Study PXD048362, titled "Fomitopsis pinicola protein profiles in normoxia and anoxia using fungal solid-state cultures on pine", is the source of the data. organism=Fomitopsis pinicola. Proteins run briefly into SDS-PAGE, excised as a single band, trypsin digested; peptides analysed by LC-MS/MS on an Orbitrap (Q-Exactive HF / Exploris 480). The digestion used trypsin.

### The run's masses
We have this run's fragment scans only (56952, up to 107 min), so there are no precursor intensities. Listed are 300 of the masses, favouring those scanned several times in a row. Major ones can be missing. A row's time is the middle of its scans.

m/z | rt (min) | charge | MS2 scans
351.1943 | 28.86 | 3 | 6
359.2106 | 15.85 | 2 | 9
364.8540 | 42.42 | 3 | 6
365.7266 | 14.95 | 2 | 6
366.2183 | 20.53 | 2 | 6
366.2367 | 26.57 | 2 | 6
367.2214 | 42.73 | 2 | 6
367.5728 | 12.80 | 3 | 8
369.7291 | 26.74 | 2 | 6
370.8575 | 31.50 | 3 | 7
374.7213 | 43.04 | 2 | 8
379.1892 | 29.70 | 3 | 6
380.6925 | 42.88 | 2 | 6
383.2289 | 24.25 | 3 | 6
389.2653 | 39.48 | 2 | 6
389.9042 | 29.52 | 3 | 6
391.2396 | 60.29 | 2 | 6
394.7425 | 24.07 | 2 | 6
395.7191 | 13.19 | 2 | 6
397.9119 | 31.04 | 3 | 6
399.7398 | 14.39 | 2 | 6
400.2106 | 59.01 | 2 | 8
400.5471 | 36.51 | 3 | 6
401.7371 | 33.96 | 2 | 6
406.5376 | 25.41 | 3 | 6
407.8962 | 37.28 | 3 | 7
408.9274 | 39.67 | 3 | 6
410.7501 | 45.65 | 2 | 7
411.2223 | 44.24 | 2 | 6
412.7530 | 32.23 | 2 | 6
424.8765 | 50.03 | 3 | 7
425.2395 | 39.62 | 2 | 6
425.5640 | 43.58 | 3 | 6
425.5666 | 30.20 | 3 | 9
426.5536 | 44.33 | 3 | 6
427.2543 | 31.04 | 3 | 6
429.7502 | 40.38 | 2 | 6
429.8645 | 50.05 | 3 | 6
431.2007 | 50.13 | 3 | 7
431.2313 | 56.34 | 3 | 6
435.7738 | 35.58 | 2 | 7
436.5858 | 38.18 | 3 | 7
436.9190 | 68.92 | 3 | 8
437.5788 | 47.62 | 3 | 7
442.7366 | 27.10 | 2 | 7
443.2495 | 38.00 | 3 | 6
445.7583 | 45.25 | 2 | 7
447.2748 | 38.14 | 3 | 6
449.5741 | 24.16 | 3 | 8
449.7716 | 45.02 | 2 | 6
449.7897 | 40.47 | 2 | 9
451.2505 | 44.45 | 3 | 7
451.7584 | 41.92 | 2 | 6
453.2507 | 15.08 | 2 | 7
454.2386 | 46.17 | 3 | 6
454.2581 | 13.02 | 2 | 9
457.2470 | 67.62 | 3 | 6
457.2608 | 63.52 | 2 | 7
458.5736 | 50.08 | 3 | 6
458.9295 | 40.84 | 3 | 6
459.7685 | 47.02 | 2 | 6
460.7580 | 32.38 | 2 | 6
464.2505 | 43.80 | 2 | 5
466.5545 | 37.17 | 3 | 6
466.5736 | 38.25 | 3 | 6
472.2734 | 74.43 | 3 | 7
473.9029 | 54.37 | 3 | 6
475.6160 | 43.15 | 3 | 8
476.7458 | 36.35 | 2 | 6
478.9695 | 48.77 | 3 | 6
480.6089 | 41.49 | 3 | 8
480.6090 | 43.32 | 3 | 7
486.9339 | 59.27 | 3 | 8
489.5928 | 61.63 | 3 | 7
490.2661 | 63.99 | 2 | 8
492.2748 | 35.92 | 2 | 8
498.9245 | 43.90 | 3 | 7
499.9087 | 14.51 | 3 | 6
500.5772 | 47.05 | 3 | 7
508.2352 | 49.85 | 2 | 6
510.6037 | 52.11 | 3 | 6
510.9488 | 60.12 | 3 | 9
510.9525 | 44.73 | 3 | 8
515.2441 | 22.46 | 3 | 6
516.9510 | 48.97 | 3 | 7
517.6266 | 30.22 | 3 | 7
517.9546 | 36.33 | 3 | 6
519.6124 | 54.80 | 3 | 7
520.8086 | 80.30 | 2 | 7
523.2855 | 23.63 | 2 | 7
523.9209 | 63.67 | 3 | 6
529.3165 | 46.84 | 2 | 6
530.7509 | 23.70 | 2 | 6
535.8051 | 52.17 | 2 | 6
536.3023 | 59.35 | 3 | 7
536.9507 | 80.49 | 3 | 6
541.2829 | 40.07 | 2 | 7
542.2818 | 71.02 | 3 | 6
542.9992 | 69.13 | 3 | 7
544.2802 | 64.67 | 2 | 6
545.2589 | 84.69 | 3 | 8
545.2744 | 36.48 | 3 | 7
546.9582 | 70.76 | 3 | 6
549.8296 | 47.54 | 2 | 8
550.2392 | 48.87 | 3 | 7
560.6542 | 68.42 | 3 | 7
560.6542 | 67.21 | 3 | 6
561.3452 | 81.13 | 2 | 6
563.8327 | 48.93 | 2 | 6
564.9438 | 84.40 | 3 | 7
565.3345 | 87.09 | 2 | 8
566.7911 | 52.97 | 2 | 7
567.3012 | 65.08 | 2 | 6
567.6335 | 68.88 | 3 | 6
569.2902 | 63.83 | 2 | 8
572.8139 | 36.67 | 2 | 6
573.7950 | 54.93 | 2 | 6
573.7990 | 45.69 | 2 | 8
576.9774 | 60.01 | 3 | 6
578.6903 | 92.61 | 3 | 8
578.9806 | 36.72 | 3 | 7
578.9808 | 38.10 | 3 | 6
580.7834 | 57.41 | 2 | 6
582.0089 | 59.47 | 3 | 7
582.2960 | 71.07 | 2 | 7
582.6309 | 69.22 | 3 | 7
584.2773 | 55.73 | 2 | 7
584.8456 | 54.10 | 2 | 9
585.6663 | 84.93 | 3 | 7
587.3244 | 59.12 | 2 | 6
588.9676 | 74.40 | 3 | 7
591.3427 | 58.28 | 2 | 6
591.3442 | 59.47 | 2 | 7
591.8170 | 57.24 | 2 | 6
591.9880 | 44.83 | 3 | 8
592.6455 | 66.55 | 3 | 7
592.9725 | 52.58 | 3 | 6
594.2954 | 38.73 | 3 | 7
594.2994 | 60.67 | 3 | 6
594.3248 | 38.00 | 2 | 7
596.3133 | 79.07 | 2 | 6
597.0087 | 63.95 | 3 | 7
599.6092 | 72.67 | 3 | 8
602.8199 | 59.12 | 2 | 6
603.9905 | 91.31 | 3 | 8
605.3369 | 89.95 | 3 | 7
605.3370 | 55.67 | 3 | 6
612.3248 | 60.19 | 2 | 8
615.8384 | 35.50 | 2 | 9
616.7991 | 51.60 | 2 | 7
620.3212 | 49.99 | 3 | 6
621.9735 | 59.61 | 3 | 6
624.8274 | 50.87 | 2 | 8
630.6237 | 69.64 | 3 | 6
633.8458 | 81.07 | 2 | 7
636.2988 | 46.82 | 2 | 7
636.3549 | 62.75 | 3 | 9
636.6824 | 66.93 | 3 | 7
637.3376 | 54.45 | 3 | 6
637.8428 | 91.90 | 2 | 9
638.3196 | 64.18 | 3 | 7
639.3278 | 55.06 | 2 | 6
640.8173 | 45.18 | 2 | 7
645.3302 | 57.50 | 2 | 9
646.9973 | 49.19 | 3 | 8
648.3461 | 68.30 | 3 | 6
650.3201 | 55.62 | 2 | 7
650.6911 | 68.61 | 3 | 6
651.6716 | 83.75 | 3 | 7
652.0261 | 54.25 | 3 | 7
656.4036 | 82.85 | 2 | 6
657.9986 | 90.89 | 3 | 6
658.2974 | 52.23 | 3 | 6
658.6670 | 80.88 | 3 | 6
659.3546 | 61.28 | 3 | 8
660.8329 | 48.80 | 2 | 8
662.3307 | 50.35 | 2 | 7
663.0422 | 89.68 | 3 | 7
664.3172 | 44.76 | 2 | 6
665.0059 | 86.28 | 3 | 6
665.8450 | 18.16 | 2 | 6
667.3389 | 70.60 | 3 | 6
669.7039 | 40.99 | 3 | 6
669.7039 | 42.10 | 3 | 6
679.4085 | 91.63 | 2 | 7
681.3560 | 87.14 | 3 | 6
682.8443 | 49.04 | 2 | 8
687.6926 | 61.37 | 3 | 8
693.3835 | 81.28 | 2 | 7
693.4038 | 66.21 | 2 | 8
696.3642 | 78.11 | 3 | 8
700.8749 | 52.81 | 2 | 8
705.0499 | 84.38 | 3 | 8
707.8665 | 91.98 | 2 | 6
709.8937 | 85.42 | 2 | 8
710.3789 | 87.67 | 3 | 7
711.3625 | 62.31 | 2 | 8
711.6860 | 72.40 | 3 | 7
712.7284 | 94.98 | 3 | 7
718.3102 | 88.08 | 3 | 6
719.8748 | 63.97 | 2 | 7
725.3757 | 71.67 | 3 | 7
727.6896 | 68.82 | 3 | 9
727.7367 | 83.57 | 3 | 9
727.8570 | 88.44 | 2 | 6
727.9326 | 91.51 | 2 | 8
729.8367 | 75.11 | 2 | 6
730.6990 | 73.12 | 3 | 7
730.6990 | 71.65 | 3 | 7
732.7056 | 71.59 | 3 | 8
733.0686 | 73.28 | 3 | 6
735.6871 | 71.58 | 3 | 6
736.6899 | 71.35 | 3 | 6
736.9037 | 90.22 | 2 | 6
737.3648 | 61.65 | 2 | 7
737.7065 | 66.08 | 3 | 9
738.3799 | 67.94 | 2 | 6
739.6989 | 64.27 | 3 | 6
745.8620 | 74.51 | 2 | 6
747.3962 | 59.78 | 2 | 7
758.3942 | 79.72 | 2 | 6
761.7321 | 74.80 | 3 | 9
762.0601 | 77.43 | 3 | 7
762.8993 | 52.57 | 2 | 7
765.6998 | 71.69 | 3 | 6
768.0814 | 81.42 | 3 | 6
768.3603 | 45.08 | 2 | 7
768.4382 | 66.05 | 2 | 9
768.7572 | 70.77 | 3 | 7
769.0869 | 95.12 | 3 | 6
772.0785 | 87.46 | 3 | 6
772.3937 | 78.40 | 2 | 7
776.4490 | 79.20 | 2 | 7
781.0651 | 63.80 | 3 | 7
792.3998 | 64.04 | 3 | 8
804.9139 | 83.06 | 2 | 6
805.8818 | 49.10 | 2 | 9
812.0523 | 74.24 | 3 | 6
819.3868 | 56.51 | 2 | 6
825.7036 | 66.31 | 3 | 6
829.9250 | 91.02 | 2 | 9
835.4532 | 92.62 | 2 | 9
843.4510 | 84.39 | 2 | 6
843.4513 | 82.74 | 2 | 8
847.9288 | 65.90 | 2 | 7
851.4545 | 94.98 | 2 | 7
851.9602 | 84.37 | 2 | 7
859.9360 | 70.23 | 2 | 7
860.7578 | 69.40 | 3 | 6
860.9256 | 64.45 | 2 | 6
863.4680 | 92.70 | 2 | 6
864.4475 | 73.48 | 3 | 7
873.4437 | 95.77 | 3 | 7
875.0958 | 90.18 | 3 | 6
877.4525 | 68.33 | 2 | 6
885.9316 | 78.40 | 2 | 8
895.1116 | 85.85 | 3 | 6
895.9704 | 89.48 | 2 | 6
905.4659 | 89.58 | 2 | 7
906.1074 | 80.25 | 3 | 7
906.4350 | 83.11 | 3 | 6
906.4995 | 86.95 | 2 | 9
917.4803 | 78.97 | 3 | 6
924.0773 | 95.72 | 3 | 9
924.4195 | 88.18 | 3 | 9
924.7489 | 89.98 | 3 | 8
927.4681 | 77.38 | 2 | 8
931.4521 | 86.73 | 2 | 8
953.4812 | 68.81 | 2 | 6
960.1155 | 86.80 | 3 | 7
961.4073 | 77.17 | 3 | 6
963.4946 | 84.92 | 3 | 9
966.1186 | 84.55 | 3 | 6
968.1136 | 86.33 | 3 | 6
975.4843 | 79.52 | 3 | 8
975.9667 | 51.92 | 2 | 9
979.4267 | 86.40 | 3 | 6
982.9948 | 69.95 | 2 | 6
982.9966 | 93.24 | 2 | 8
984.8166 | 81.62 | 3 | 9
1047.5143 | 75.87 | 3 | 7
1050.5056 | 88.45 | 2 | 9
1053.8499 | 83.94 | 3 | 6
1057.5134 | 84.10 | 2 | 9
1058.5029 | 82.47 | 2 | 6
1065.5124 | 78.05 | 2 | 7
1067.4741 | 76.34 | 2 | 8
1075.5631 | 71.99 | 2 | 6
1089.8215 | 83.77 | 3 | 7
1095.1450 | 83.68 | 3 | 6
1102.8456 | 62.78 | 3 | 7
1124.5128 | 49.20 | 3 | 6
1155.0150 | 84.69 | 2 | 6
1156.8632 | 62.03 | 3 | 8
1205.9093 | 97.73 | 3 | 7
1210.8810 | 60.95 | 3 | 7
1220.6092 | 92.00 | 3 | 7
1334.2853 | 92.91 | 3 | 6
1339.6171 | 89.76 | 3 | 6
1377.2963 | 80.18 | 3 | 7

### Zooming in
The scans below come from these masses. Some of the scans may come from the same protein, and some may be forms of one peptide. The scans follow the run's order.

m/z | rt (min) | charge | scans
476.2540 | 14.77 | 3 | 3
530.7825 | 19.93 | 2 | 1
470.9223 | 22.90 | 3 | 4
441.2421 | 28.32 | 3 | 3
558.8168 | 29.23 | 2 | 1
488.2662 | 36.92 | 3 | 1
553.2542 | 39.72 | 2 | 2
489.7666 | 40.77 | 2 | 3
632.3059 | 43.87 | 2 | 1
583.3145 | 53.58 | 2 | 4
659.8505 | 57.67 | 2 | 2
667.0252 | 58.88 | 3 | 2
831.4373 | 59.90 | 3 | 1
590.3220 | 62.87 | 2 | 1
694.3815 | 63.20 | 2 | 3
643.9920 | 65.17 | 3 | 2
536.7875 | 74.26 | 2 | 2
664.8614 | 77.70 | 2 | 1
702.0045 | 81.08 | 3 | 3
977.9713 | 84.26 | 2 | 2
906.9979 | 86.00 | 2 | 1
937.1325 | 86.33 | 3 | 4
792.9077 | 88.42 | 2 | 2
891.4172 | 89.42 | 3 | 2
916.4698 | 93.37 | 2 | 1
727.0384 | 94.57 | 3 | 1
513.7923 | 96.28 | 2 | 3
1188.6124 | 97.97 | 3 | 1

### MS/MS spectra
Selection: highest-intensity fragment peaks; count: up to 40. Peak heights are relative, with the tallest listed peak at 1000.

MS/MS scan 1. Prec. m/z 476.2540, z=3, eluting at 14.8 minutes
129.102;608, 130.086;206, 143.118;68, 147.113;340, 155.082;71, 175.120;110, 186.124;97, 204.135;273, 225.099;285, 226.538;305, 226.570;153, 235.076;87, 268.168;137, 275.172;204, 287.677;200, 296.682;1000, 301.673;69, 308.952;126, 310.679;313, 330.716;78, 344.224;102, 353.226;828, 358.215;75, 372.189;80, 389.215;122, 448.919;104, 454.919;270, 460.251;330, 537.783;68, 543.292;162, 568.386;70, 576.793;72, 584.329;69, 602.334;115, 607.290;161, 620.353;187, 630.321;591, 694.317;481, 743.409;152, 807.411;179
Candidates:
1. HSKPGLLSM(+15.99)ANAGK: 99%
Source protein: Peptidyl-prolyl cis-trans isomerase (FOMPIDRAFT_1025379, S8DTA1, Fomitopsis schrenkii)
Peak annotations: 129.10: y1-H2O | 630.32: y7-CH4SO | 694.32: y7 | 147.11: y1 | 460.25: y5 | 310.68: b6^2 | 225.10: b2 | 204.14: y2 | 454.92: p-CH4SO^3 | 130.09: y1-NH3 | 275.17: y3 | 620.35: b6 | 807.41: y8 | 543.29: y6-CH4SO | 607.29: y6 | 743.41: y8-CH4SO | 389.22: y4 | 602.33: b6-H2O | 186.12: y2-H2O | 372.19: y4-NH3 | 358.22: b7-H2O^2 | 576.79: b11^2 | 301.67: b6-H2O^2 | 537.78: y11^2

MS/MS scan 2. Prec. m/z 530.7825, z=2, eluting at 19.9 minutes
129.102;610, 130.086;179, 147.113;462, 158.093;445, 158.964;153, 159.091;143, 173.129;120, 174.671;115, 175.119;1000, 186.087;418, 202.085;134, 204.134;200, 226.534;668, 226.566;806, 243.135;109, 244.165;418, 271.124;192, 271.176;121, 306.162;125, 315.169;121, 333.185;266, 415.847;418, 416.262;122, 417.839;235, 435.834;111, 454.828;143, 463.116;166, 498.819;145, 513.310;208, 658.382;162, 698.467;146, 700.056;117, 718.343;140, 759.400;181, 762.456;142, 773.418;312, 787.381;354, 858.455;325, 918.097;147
Candidates:
1. MRDEIAAVR: 99%
Source protein: Cytochrome P450 (FOMPIDRAFT_1033094, S8DQQ5, Fomitopsis schrenkii)
Peak annotations: 175.12: y1 | 158.09: y1-NH3 | 787.38: b7 | 773.42: y7 | 271.12: b2-NH3 | 658.38: y6 | 416.26: y4

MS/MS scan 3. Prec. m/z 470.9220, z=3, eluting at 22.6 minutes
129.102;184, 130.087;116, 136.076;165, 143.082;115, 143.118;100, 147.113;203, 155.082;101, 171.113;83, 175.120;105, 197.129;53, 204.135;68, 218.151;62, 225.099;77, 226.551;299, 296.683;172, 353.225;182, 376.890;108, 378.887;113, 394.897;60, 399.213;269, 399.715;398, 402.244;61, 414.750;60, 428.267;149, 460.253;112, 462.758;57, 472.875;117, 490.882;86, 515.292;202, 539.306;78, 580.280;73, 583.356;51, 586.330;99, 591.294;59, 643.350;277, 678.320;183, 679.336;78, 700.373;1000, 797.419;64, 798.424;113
Against scan 1, this peptide measures about 16.00 Da lighter. The peaks in common include scan 1's b2, y1, y2 and y5. Moved by the same mass: that scan's y6 to 591.29, y7 to 678.32.
Candidates:
1. HSKPGLLSMANAGK: 90%
Source protein: Peptidyl-prolyl cis-trans isomerase (FOMPIDRAFT_1025379, S8DTA1, Fomitopsis schrenkii)
Peak annotations: 147.11: y1 | 129.10: y1-H2O | 678.32: y7 | 130.09: y1-NH3 | 460.25: y5 | 225.10: b2 | 204.14: y2 | 591.29: y6
Apparently also in the isolation window: AGLGGASPVGR (2+), giving 175.12: y1 | 515.29: y5 | 586.33: y6 | 643.35: y7 | 700.37: y8

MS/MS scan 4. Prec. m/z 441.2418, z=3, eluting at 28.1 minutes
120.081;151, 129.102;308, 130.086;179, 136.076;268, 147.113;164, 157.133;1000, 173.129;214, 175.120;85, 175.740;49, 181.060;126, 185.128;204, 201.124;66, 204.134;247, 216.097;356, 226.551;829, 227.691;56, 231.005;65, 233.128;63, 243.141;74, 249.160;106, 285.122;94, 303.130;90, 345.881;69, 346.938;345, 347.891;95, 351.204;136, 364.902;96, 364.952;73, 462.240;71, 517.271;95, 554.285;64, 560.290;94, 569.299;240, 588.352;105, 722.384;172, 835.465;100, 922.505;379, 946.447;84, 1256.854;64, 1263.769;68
Candidates:
1. ALSQSLNKEFGK: 99%
Source protein: NAD-binding protein (FOMPIDRAFT_1032157, S8F5J6, Fomitopsis schrenkii)
Peak annotations: 157.13: a2 | 922.51: y8 | 216.10: int. SQ | 129.10: y1-H2O | 204.13: y2 | 569.30: y10^2 | 173.13: int. LS-CO | 185.13: b2 | 130.09: y1-NH3 | 722.38: y6 | 147.11: y1 | 120.08: F immonium | 351.20: y3 | 835.47: y7 | 517.27: y9-NH3^2 | 560.29: y10-H2O^2 | 303.13: int. SQS | 462.24: y4-H2O | 201.12: int. LS

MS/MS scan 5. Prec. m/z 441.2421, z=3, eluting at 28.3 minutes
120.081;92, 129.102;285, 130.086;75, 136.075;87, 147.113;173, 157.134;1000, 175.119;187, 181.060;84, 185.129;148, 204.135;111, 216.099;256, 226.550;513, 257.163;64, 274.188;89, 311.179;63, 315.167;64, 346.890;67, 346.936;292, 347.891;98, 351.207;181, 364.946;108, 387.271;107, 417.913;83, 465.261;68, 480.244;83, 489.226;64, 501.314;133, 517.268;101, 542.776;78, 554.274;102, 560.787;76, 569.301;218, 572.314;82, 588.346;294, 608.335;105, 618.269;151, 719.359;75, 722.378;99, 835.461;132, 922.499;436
The same precursor as scan 4 and at about the same time. The peaks in common include that scan's b2, y1, y2, y3, y6, y7, y8 and y10^2.
Candidates:
1. ALSQSLNKEFGK: 99%
Source protein: NAD-binding protein (FOMPIDRAFT_1032157, S8F5J6, Fomitopsis schrenkii)
Peak annotations: 157.13: a2 | 922.50: y8 | 129.10: y1-H2O | 216.10: int. SQ | 569.30: y10^2 | 351.21: y3 | 147.11: y1 | 185.13: b2 | 835.46: y7 | 204.14: y2 | 608.34: y5 | 517.27: y9-NH3^2 | 722.38: y6 | 120.08: F immonium | 480.24: y4 | 560.79: y10-NH3^2 | 130.09: y1-NH3 | 315.17: int. SLN

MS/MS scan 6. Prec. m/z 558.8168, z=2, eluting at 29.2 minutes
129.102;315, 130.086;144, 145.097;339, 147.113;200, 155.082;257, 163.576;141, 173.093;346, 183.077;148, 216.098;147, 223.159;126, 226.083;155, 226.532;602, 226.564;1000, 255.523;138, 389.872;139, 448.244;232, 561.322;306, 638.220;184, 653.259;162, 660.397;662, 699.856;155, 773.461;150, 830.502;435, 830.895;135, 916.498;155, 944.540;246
Candidates:
1. ATNGIVIATEK: 99%
Source protein: Proteasome subunit alpha type (FOMPIDRAFT_1025584, S8F268, Fomitopsis schrenkii)
Peak annotations: 660.40: y6 | 830.50: y8 | 173.09: b2 | 145.10: a2 | 129.10: y1-H2O | 561.32: y5 | 155.08: b2-H2O | 944.54: y9 | 448.24: y4 | 147.11: y1 | 216.10: int. TN | 130.09: y1-NH3

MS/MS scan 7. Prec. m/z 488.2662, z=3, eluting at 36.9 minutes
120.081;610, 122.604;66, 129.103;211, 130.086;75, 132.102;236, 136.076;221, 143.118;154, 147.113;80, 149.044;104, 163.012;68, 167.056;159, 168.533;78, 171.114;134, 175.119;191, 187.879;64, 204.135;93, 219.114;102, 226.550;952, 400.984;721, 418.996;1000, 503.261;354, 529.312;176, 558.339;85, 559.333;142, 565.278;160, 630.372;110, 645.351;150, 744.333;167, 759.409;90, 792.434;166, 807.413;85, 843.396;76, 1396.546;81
Candidates:
1. KIM(+15.99)NPAFSAAQLR: 90%
Source protein: Cytochrome P450 (FOMPIDRAFT_1033094, S8DQQ5, Fomitopsis schrenkii)
Peak annotations: 120.08: F immonium | 503.26: b4 | 175.12: y1 | 792.43: y7 | 558.34: y5

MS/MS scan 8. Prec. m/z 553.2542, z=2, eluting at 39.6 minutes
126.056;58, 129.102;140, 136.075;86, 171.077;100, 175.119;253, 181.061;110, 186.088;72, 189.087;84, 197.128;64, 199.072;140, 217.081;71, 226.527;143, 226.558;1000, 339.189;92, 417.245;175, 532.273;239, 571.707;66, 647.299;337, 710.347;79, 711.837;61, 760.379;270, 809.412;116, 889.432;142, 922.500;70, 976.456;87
Candidates:
1. ESELDDLER: 99%
Source protein: J domain-containing protein (FOMPIDRAFT_1163660, S8E3M0, Fomitopsis schrenkii)
Peak annotations: 647.30: y5 | 760.38: y6 | 175.12: y1 | 532.27: y4 | 417.25: y3 | 889.43: y7 | 199.07: b2-H2O | 976.46: y8 | 189.09: a2 | 217.08: b2

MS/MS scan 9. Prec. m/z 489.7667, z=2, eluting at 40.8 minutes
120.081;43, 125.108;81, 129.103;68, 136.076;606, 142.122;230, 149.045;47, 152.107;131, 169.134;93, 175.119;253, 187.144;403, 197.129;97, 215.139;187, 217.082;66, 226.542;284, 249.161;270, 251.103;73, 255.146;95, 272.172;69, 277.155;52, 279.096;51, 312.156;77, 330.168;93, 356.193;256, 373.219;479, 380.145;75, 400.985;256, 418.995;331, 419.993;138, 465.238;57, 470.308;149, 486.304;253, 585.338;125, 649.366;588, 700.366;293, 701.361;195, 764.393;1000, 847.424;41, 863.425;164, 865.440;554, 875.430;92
Candidates:
1. LTDYLPTR: 99%
Source protein: Cytochrome P450 (FOMPIDRAFT_1033094, S8DQQ5, Fomitopsis schrenkii)
Peak annotations: 764.39: y6 | 136.08: Y immonium | 649.37: y5 | 865.44: y7 | 373.22: y3 | 187.14: a2 | 356.19: y3-NH3 | 175.12: y1 | 486.30: y4 | 215.14: b2 | 197.13: b2-H2O | 330.17: b3 | 312.16: b3-H2O | 380.15: int. TDY | 251.10: int. DY-CO | 217.08: int. TD | 279.10: int. DY | 847.42: y7-H2O
Apparently also in the isolation window: LYDDVVPR (2+), giving 272.17: y2 | 277.16: b2 | 470.31: y4 | 585.34: y5 | 700.37: y6 | 863.43: y7

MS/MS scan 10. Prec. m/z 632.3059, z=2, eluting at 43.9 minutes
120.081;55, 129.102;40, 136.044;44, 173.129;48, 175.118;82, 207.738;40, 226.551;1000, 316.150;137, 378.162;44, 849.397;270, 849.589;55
Candidates:
1. ISDVPMGPEYR: 90%
Source protein: J domain-containing protein (FOMPIDRAFT_1163660, S8E3M0, Fomitopsis schrenkii)
Peak annotations: 849.40: y7 | 316.15: b3 | 175.12: y1 | 173.13: a2

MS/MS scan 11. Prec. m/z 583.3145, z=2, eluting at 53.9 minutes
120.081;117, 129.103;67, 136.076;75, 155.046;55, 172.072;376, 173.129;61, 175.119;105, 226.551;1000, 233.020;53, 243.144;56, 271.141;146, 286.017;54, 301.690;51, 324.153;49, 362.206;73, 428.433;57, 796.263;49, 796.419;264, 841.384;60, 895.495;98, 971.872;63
Candidates:
1. GNVVTSVFSAGK: 90%
Source protein: NAD-binding protein (FOMPIDRAFT_1032157, S8F5J6, Fomitopsis schrenkii)
Peak annotations: 172.07: b2 | 796.42: y8 | 271.14: b3 | 120.08: F immonium | 895.50: y9 | 362.21: y4 | 129.10: y1-H2O | 243.14: a3 | 155.05: b2-NH3

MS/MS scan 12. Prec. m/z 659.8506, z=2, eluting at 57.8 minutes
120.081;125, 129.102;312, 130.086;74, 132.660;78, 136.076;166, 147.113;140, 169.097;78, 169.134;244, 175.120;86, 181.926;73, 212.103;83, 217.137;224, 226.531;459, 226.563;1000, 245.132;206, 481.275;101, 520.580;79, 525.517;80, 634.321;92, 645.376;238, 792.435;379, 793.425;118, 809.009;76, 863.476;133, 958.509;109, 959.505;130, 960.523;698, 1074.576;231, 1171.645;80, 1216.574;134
Candidates:
1. IMNPAFSAAQLR: 99%
Source protein: Cytochrome P450 (FOMPIDRAFT_1033094, S8DQQ5, Fomitopsis schrenkii)
Peak annotations: 960.52: y9 | 792.44: y7 | 645.38: y6 | 1074.58: y10 | 217.14: a2 | 245.13: b2 | 863.48: y8 | 120.08: F immonium | 175.12: y1

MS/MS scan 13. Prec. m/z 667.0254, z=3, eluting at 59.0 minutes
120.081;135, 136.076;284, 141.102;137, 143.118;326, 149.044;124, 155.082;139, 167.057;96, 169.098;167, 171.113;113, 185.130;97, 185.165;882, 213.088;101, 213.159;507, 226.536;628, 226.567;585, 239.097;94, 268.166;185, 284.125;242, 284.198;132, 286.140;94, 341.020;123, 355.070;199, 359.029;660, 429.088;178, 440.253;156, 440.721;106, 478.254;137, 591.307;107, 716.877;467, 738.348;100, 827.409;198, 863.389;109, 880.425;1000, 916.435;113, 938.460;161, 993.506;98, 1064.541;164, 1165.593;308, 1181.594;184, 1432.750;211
Candidates:
1. LVADPAPGITALPHEDNLR: 90%
Source protein: E2 ubiquitin-conjugating enzyme (FOMPIDRAFT_83057, S8F624, Fomitopsis schrenkii)
Peak annotations: 880.43: y7 | 185.17: a2 | 213.16: b2 | 716.88: y13^2 | 143.12: int. VA-CO | 1165.59: y10 | 284.13: int. ADP | 1432.75: y13 | 268.17: int. PGI | 169.10: int. PA | 1064.54: y9 | 155.08: int. PG | 141.10: int. PA-CO | 284.20: b3 | 171.11: int. VA | 863.39: y7-NH3 | 440.72: y7^2 | 213.09: int. DP | 993.51: y8 | 286.14: int. VAD

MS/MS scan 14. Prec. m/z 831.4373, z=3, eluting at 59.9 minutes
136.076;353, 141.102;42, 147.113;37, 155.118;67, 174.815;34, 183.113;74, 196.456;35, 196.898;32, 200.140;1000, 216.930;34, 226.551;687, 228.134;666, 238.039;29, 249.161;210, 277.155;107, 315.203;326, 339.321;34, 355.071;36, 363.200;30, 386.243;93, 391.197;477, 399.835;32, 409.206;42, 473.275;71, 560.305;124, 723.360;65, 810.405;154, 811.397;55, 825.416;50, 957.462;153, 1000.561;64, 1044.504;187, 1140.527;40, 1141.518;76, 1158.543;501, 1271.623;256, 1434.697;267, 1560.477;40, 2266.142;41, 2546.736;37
Candidates:
1. AAQRSC(+57.02)KWVLRPAASAWSTFAK: 25%
2. other: 75%
Source protein: Oxidoreductase (DAEQUDRAFT_453872, A0A165N2I0, Daedalea quercina), if the peptide is right
Peak annotations: 200.14: y2-H2O | 810.41: y7 | 277.16: y5^2 | 183.11: y3^2 | 147.11: y1
Apparently also in the isolation window: NIYINSFSYSSAPAK (2+), giving 228.13: b2 | 315.20: y3 | 386.24: y4 | 391.20: b3 | 473.28: y5 | 560.31: y6 | 957.46: y9 | 1044.50: y10 | 1158.54: y11 | 1271.62: y12 | 1434.70: y13

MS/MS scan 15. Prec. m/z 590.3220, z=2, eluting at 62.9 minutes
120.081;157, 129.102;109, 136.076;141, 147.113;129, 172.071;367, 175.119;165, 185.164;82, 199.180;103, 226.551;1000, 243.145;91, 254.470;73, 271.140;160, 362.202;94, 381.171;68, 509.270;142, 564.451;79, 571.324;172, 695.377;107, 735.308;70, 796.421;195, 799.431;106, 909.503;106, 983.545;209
Candidates:
1. GNVITSVFSAGK: 99%
Source protein: a variant or close relative of NAD-binding protein (FOMPIDRAFT_1032157, S8F5J6, Fomitopsis schrenkii)
Peak annotations: 172.07: b2 | 796.42: y8 | 271.14: b3 | 120.08: F immonium | 509.27: y5 | 147.11: y1 | 129.10: y1-H2O | 695.38: y7 | 909.50: y9 | 362.20: y4 | 243.15: a3

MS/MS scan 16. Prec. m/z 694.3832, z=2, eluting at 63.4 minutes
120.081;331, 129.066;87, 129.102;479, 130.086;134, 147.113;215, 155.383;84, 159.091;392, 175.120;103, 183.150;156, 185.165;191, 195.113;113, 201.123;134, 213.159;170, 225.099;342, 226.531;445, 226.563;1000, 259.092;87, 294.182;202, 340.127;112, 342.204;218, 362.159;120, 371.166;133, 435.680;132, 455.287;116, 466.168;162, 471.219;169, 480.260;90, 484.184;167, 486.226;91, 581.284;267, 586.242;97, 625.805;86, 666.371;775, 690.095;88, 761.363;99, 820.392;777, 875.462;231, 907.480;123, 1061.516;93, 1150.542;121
Candidates:
1. LVELIPGQYEAR: 90%
Source protein: J domain-containing protein (FOMPIDRAFT_1163660, S8E3M0, Fomitopsis schrenkii)
Peak annotations: 820.39: y7 | 342.20: b3 | 185.17: a2 | 213.16: b2 | 455.29: b4 | 175.12: y1

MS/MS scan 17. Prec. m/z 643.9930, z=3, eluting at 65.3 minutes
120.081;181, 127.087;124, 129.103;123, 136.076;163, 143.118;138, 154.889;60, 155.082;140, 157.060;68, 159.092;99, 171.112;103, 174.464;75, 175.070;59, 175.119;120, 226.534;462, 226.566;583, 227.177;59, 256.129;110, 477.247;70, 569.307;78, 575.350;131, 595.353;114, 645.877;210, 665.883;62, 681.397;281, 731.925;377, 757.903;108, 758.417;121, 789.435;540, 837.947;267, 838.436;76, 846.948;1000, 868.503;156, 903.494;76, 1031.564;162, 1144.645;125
Candidates:
1. GPTC(+57.02)PSWLYGHVLVTSR: 99%
Source protein: Cytochrome P450 (FOMPIDRAFT_1033094, S8DQQ5, Fomitopsis schrenkii)
Peak annotations: 136.08: Y immonium | 1031.56: y9 | 868.50: y8 | 155.08: b2 | 575.35: y5 | 1144.65: y10 | 127.09: a2 | 175.12: y1 | 256.13: b3 | 757.90: y13^2 | 159.09: W immonium

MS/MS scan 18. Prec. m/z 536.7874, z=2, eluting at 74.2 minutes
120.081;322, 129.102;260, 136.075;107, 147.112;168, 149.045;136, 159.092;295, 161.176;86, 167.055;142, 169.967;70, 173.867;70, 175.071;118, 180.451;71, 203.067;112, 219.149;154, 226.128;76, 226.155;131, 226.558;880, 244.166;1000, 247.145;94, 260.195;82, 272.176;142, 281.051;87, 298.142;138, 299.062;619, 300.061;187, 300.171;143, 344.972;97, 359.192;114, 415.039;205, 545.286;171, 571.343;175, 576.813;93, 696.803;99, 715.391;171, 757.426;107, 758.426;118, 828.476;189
Candidates:
1. DSLWLVDPK: 85%
2. DSLWIVDPK: 15%
The I/L forms fit the peaks equally well.
Source protein: Cytochrome P450 (FOMPIDRAFT_1033094, S8DQQ5, Fomitopsis schrenkii)
Peak annotations (top candidate): 244.17: y2 | 159.09: W immonium | 129.10: y1-H2O | 571.34: y5 | 147.11: y1 | 298.14: b3-H2O | 226.16: y2-H2O | 175.07: a2 | 359.19: y3 | 203.07: b2 | 757.43: y6

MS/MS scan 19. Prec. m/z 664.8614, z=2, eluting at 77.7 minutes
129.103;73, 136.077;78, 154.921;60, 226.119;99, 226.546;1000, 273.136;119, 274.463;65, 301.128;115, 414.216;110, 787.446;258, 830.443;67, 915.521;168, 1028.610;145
Candidates:
1. NWLQPTLAVMR: 90%
Source protein: J domain-containing protein (FOMPIDRAFT_1163660, S8E3M0, Fomitopsis schrenkii)
Peak annotations: 787.45: y7 | 915.52: y8 | 1028.61: y9 | 273.14: a2 | 301.13: b2 | 414.22: b3

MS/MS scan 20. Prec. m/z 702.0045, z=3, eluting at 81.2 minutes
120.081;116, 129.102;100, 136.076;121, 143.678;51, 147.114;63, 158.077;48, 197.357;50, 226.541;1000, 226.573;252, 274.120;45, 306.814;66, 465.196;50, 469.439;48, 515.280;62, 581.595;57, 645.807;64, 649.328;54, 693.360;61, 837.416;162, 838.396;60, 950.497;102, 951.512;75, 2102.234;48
Candidates: no confident match

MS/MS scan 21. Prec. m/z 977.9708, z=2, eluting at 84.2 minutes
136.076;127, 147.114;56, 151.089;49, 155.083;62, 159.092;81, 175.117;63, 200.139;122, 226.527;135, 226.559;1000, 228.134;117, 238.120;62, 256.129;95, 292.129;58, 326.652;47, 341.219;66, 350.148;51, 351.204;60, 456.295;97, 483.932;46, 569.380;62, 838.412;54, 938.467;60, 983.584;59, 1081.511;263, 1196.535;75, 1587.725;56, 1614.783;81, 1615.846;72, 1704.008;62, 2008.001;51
Candidates:
1. GPTLYQVDPSGSYWAWK: 90%
Source protein: Proteasome subunit alpha type (FOMPIDRAFT_1025584, S8F268, Fomitopsis schrenkii)
Peak annotations: 1081.51: y9 | 136.08: Y immonium | 228.13: a3 | 256.13: b3 | 159.09: W immonium | 1196.54: y10 | 238.12: b3-H2O | 155.08: b2 | 351.20: b4-H2O | 147.11: y1

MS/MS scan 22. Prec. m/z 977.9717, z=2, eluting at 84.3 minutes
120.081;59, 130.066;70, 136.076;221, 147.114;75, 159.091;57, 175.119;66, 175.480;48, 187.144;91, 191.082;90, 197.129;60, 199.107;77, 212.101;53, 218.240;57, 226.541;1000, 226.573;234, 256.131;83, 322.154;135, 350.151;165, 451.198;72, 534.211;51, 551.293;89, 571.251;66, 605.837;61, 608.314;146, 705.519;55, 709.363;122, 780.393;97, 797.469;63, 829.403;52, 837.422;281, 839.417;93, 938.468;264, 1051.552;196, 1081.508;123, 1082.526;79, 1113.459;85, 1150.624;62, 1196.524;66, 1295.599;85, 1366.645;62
Same precursor as scan 21 and at about the same time. Recurring here: scan 21's b3, y1, y9 and y10.
Candidates:
1. GPTLYQVDPSGSYWAWK: 90%
Source protein: Proteasome subunit alpha type (FOMPIDRAFT_1025584, S8F268, Fomitopsis schrenkii)
Peak annotations: 136.08: Y immonium | 1081.51: y9 | 1295.60: y11 | 256.13: b3 | 147.11: y1 | 1196.52: y10 | 159.09: W immonium

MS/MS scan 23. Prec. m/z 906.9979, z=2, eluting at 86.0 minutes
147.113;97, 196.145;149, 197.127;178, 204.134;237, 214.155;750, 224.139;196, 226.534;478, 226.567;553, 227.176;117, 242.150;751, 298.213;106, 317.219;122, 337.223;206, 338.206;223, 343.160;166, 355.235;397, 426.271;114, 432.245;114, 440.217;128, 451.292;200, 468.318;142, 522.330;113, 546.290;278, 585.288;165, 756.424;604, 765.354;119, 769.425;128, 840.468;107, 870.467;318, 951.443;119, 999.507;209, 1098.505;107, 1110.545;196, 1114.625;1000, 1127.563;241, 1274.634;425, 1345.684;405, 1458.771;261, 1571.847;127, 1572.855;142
Candidates:
1. QIILAFQENPINDLGK: 99%
Source protein: NAD-binding protein (FOMPIDRAFT_1032157, S8F5J6, Fomitopsis schrenkii)
Peak annotations: 242.15: b2 | 214.16: a2 | 756.42: y7 | 1274.63: y11 | 1345.68: y12 | 355.24: b3 | 870.47: y8 | 546.29: y5 | 1458.77: y13 | 1127.56: y10 | 204.13: y2 | 338.21: b3-NH3 | 999.51: y9 | 337.22: b3-H2O | 451.29: b4-NH3 | 224.14: b2-H2O | 1110.55: y10-NH3 | 343.16: int. IND | 468.32: b4 | 1572.86: y14 M+1 | 440.22: int. PIND | 1571.85: y14 | 317.22: y3 | 227.18: int. II | 432.25: y4 | 522.33: b5-NH3 | 298.21: int. ILA | 147.11: y1

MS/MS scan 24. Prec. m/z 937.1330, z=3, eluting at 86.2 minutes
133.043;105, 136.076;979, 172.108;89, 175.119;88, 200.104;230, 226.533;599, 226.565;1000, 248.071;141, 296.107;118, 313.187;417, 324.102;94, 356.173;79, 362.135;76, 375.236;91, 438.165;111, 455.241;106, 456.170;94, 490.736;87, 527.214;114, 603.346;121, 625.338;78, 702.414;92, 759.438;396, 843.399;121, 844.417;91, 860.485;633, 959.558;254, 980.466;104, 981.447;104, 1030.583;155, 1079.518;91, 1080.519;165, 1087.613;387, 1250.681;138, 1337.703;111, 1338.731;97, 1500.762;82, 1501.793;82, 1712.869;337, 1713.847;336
Candidates:
1. QGGTEAVAFHVPDYSYGAVTGVVESIR: 99%
Source protein: NAD-binding protein (FOMPIDRAFT_1032157, S8F5J6, Fomitopsis schrenkii)
Peak annotations: 136.08: Y immonium | 860.49: y8 | 759.44: y7 | 1087.61: y11 | 1712.87: y16 | 959.56: y9 | 1080.52: b11-NH3 | 1030.58: y10 | 1250.68: y12 | 603.35: y5 | 843.40: b9-H2O | 527.21: b6-NH3 | 1337.70: y13 | 455.24: int. VAFH | 981.45: b10-NH3 | 980.47: b10-H2O | 456.17: b5-NH3 | 702.41: y6 | 375.24: y3 | 1079.52: b11-H2O | 175.12: y1 | 490.74: b10-H2O^2 | 1500.76: y14 | 356.17: int. AFH

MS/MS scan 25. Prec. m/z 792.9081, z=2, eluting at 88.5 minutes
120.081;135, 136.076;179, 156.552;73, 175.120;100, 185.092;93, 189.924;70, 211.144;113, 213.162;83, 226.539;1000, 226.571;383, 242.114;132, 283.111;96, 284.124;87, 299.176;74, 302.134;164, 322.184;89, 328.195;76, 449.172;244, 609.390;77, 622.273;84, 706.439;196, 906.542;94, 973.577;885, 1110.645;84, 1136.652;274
Candidates:
1. DSVM(+15.99)YPSGAILIFR: 90%
Source protein: Cytochrome P450 (FOMPIDRAFT_1033094, S8DQQ5, Fomitopsis schrenkii)
Peak annotations: 973.58: y9 | 1136.65: y10 | 449.17: b4 | 136.08: Y immonium | 302.13: b3 | 120.08: F immonium | 242.11: int. PSG | 175.12: y1 | 185.09: int. PS | 322.18: y2 | 284.12: b3-H2O

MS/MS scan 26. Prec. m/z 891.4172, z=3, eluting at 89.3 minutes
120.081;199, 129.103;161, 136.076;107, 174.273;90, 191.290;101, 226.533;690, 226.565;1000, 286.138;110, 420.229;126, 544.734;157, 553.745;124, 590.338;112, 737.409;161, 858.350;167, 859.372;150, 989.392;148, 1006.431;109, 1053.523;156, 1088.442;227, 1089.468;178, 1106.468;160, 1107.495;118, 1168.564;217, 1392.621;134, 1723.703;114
Candidates:
1. VAERGDDDFTVADLDGMQFGIAAMK: 90%
Source protein: Cytochrome P450 (FOMPIDRAFT_1033094, S8DQQ5, Fomitopsis schrenkii)
Peak annotations: 1168.56: y11 | 120.08: F immonium | 1089.47: b10-NH3 | 858.35: b8 | 129.10: y1-H2O | 737.41: y7 | 1106.47: b10 | 544.73: b10-H2O^2 | 1053.52: y10 | 420.23: y4 | 553.75: b10^2 | 590.34: y6

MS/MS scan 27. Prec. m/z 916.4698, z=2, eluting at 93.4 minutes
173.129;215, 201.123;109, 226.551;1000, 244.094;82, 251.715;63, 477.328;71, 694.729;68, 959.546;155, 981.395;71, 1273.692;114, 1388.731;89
Candidates:
1. SLNEDSNIDEVVASLVK: 90%
Source protein: J domain-containing protein (FOMPIDRAFT_1163660, S8E3M0, Fomitopsis schrenkii)
Peak annotations: 173.13: a2 | 959.55: y9 | 1273.69: y12 | 201.12: b2 | 1388.73: y13

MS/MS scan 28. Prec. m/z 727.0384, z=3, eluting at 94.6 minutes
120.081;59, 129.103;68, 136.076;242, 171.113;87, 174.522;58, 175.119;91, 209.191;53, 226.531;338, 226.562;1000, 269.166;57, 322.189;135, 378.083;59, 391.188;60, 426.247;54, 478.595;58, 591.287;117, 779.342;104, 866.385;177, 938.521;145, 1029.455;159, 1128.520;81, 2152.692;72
Candidates:
1. VAIIC(+57.02)PNIGIVYSGMGPDFR: 90%
Source protein: Proteasome subunit alpha type (FOMPIDRAFT_1025584, S8F268, Fomitopsis schrenkii)
Peak annotations: 136.08: Y immonium | 866.39: y8 | 1029.46: y9 | 938.52: b9 | 322.19: y2 | 591.29: y5 | 779.34: y7 | 175.12: y1 | 171.11: b2 | 1128.52: y10 | 120.08: F immonium

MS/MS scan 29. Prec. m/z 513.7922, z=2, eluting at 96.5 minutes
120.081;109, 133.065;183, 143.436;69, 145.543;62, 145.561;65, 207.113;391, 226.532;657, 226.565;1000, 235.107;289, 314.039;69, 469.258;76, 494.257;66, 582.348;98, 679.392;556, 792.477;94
Candidates:
1. SFLPLFFR: 99%
Source protein: Cytochrome P450 (FOMPIDRAFT_1033094, S8DQQ5, Fomitopsis schrenkii)
Peak annotations: 679.39: y5 | 207.11: a2 | 235.11: b2 | 120.08: F immonium | 792.48: y6 | 469.26: y3

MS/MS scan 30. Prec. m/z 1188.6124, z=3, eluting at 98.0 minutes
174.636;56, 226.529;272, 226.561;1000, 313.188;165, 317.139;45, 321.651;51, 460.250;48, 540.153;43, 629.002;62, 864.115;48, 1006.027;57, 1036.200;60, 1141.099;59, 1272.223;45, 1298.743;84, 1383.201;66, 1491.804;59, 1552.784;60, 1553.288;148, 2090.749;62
Candidates:
1. LAQFPGVSPDEAASLAPAGGDAKDPVSNLIDTLQAK: 60%
2. other: 40%
Source protein: J domain-containing protein (FOMPIDRAFT_1163660, S8E3M0, Fomitopsis schrenkii), if the peptide is right
Peak annotations: 313.19: b3 | 1553.29: b32^2 | 1298.74: y12 | 1552.78: y32^2 | 1141.10: y23^2 | 460.25: b4

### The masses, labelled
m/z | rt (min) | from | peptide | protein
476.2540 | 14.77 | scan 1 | HSKPGLLSM(+15.99)ANAGK | Peptidyl-prolyl cis-trans isomerase (S8DTA1)
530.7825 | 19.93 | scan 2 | MRDEIAAVR | Cytochrome P450 (S8DQQ5)
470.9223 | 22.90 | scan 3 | HSKPGLLSMANAGK | Peptidyl-prolyl cis-trans isomerase (S8DTA1)
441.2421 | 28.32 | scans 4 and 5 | ALSQSLNKEFGK | NAD-binding protein (S8F5J6)
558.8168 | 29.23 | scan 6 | ATNGIVIATEK | Proteasome subunit alpha type (S8F268)
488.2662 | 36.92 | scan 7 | KIM(+15.99)NPAFSAAQLR | Cytochrome P450 (S8DQQ5)
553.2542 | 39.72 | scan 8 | ESELDDLER | J domain-containing protein (S8E3M0)
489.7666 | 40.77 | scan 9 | LTDYLPTR | Cytochrome P450 (S8DQQ5)
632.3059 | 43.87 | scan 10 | ISDVPMGPEYR | J domain-containing protein (S8E3M0)
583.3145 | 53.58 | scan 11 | GNVVTSVFSAGK | NAD-binding protein (S8F5J6)
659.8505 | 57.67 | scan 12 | IMNPAFSAAQLR | Cytochrome P450 (S8DQQ5)
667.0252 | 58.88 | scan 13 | LVADPAPGITALPHEDNLR | E2 ubiquitin-conjugating enzyme (S8F624)
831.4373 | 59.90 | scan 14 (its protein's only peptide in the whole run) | AAQRSC(+57.02)KWVLRPAASAWSTFAK (only a guess) | Oxidoreductase (A0A165N2I0), if the peptide is right (rests on one peptide)
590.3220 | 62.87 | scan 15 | GNVITSVFSAGK | a variant or close relative of NAD-binding protein (S8F5J6)
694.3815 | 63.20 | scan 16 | LVELIPGQYEAR | J domain-containing protein (S8E3M0)
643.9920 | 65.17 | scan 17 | GPTC(+57.02)PSWLYGHVLVTSR | Cytochrome P450 (S8DQQ5)
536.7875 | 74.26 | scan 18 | DSLWLVDPK | Cytochrome P450 (S8DQQ5)
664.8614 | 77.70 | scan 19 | NWLQPTLAVMR | J domain-containing protein (S8E3M0)
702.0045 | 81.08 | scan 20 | not assigned | -
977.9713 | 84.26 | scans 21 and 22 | GPTLYQVDPSGSYWAWK | Proteasome subunit alpha type (S8F268)
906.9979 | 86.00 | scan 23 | QIILAFQENPINDLGK | NAD-binding protein (S8F5J6)
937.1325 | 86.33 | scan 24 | QGGTEAVAFHVPDYSYGAVTGVVESIR | NAD-binding protein (S8F5J6)
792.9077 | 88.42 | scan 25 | DSVM(+15.99)YPSGAILIFR | Cytochrome P450 (S8DQQ5)
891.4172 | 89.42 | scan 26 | VAERGDDDFTVADLDGMQFGIAAMK | Cytochrome P450 (S8DQQ5)
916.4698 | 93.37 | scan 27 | SLNEDSNIDEVVASLVK | J domain-containing protein (S8E3M0)
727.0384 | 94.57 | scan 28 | VAIIC(+57.02)PNIGIVYSGMGPDFR | Proteasome subunit alpha type (S8F268)
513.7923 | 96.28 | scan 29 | SFLPLFFR | Cytochrome P450 (S8DQQ5)
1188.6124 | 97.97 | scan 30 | LAQFPGVSPDEAASLAPAGGDAKDPVSNLIDTLQAK (uncertain) | J domain-containing protein (S8E3M0), if the peptide is right

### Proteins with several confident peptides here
- Scans 2, 7, 9, 12, 17, 18, 25, 26 and 29: 9 peptides of Cytochrome P450 (FOMPIDRAFT_1033094, S8DQQ5, Fomitopsis schrenkii). These scans cover residues 33-49, 77-85, 129-149, 216-229, 242-249, 345-353 and 356-380 of its 544 residues.
- Scans 4, 5, 11, 15, 23 and 24: 5 peptides of NAD-binding protein (FOMPIDRAFT_1032157, S8F5J6, Fomitopsis schrenkii) or of its close relatives.
- Scans 6, 21, 22 and 28: 3 peptides of Proteasome subunit alpha type (FOMPIDRAFT_1025584, S8F268, Fomitopsis schrenkii). These scans cover residues 43-53, 68-87 and 147-163 of its 254 residues.
- Scans 8, 10, 16, 19 and 27: 5 peptides of J domain-containing protein (FOMPIDRAFT_1163660, S8E3M0, Fomitopsis schrenkii). These scans cover residues 241-257, 272-280, 296-307, 354-364 and 543-553 of its 659 residues. Scan 30 may belong here too.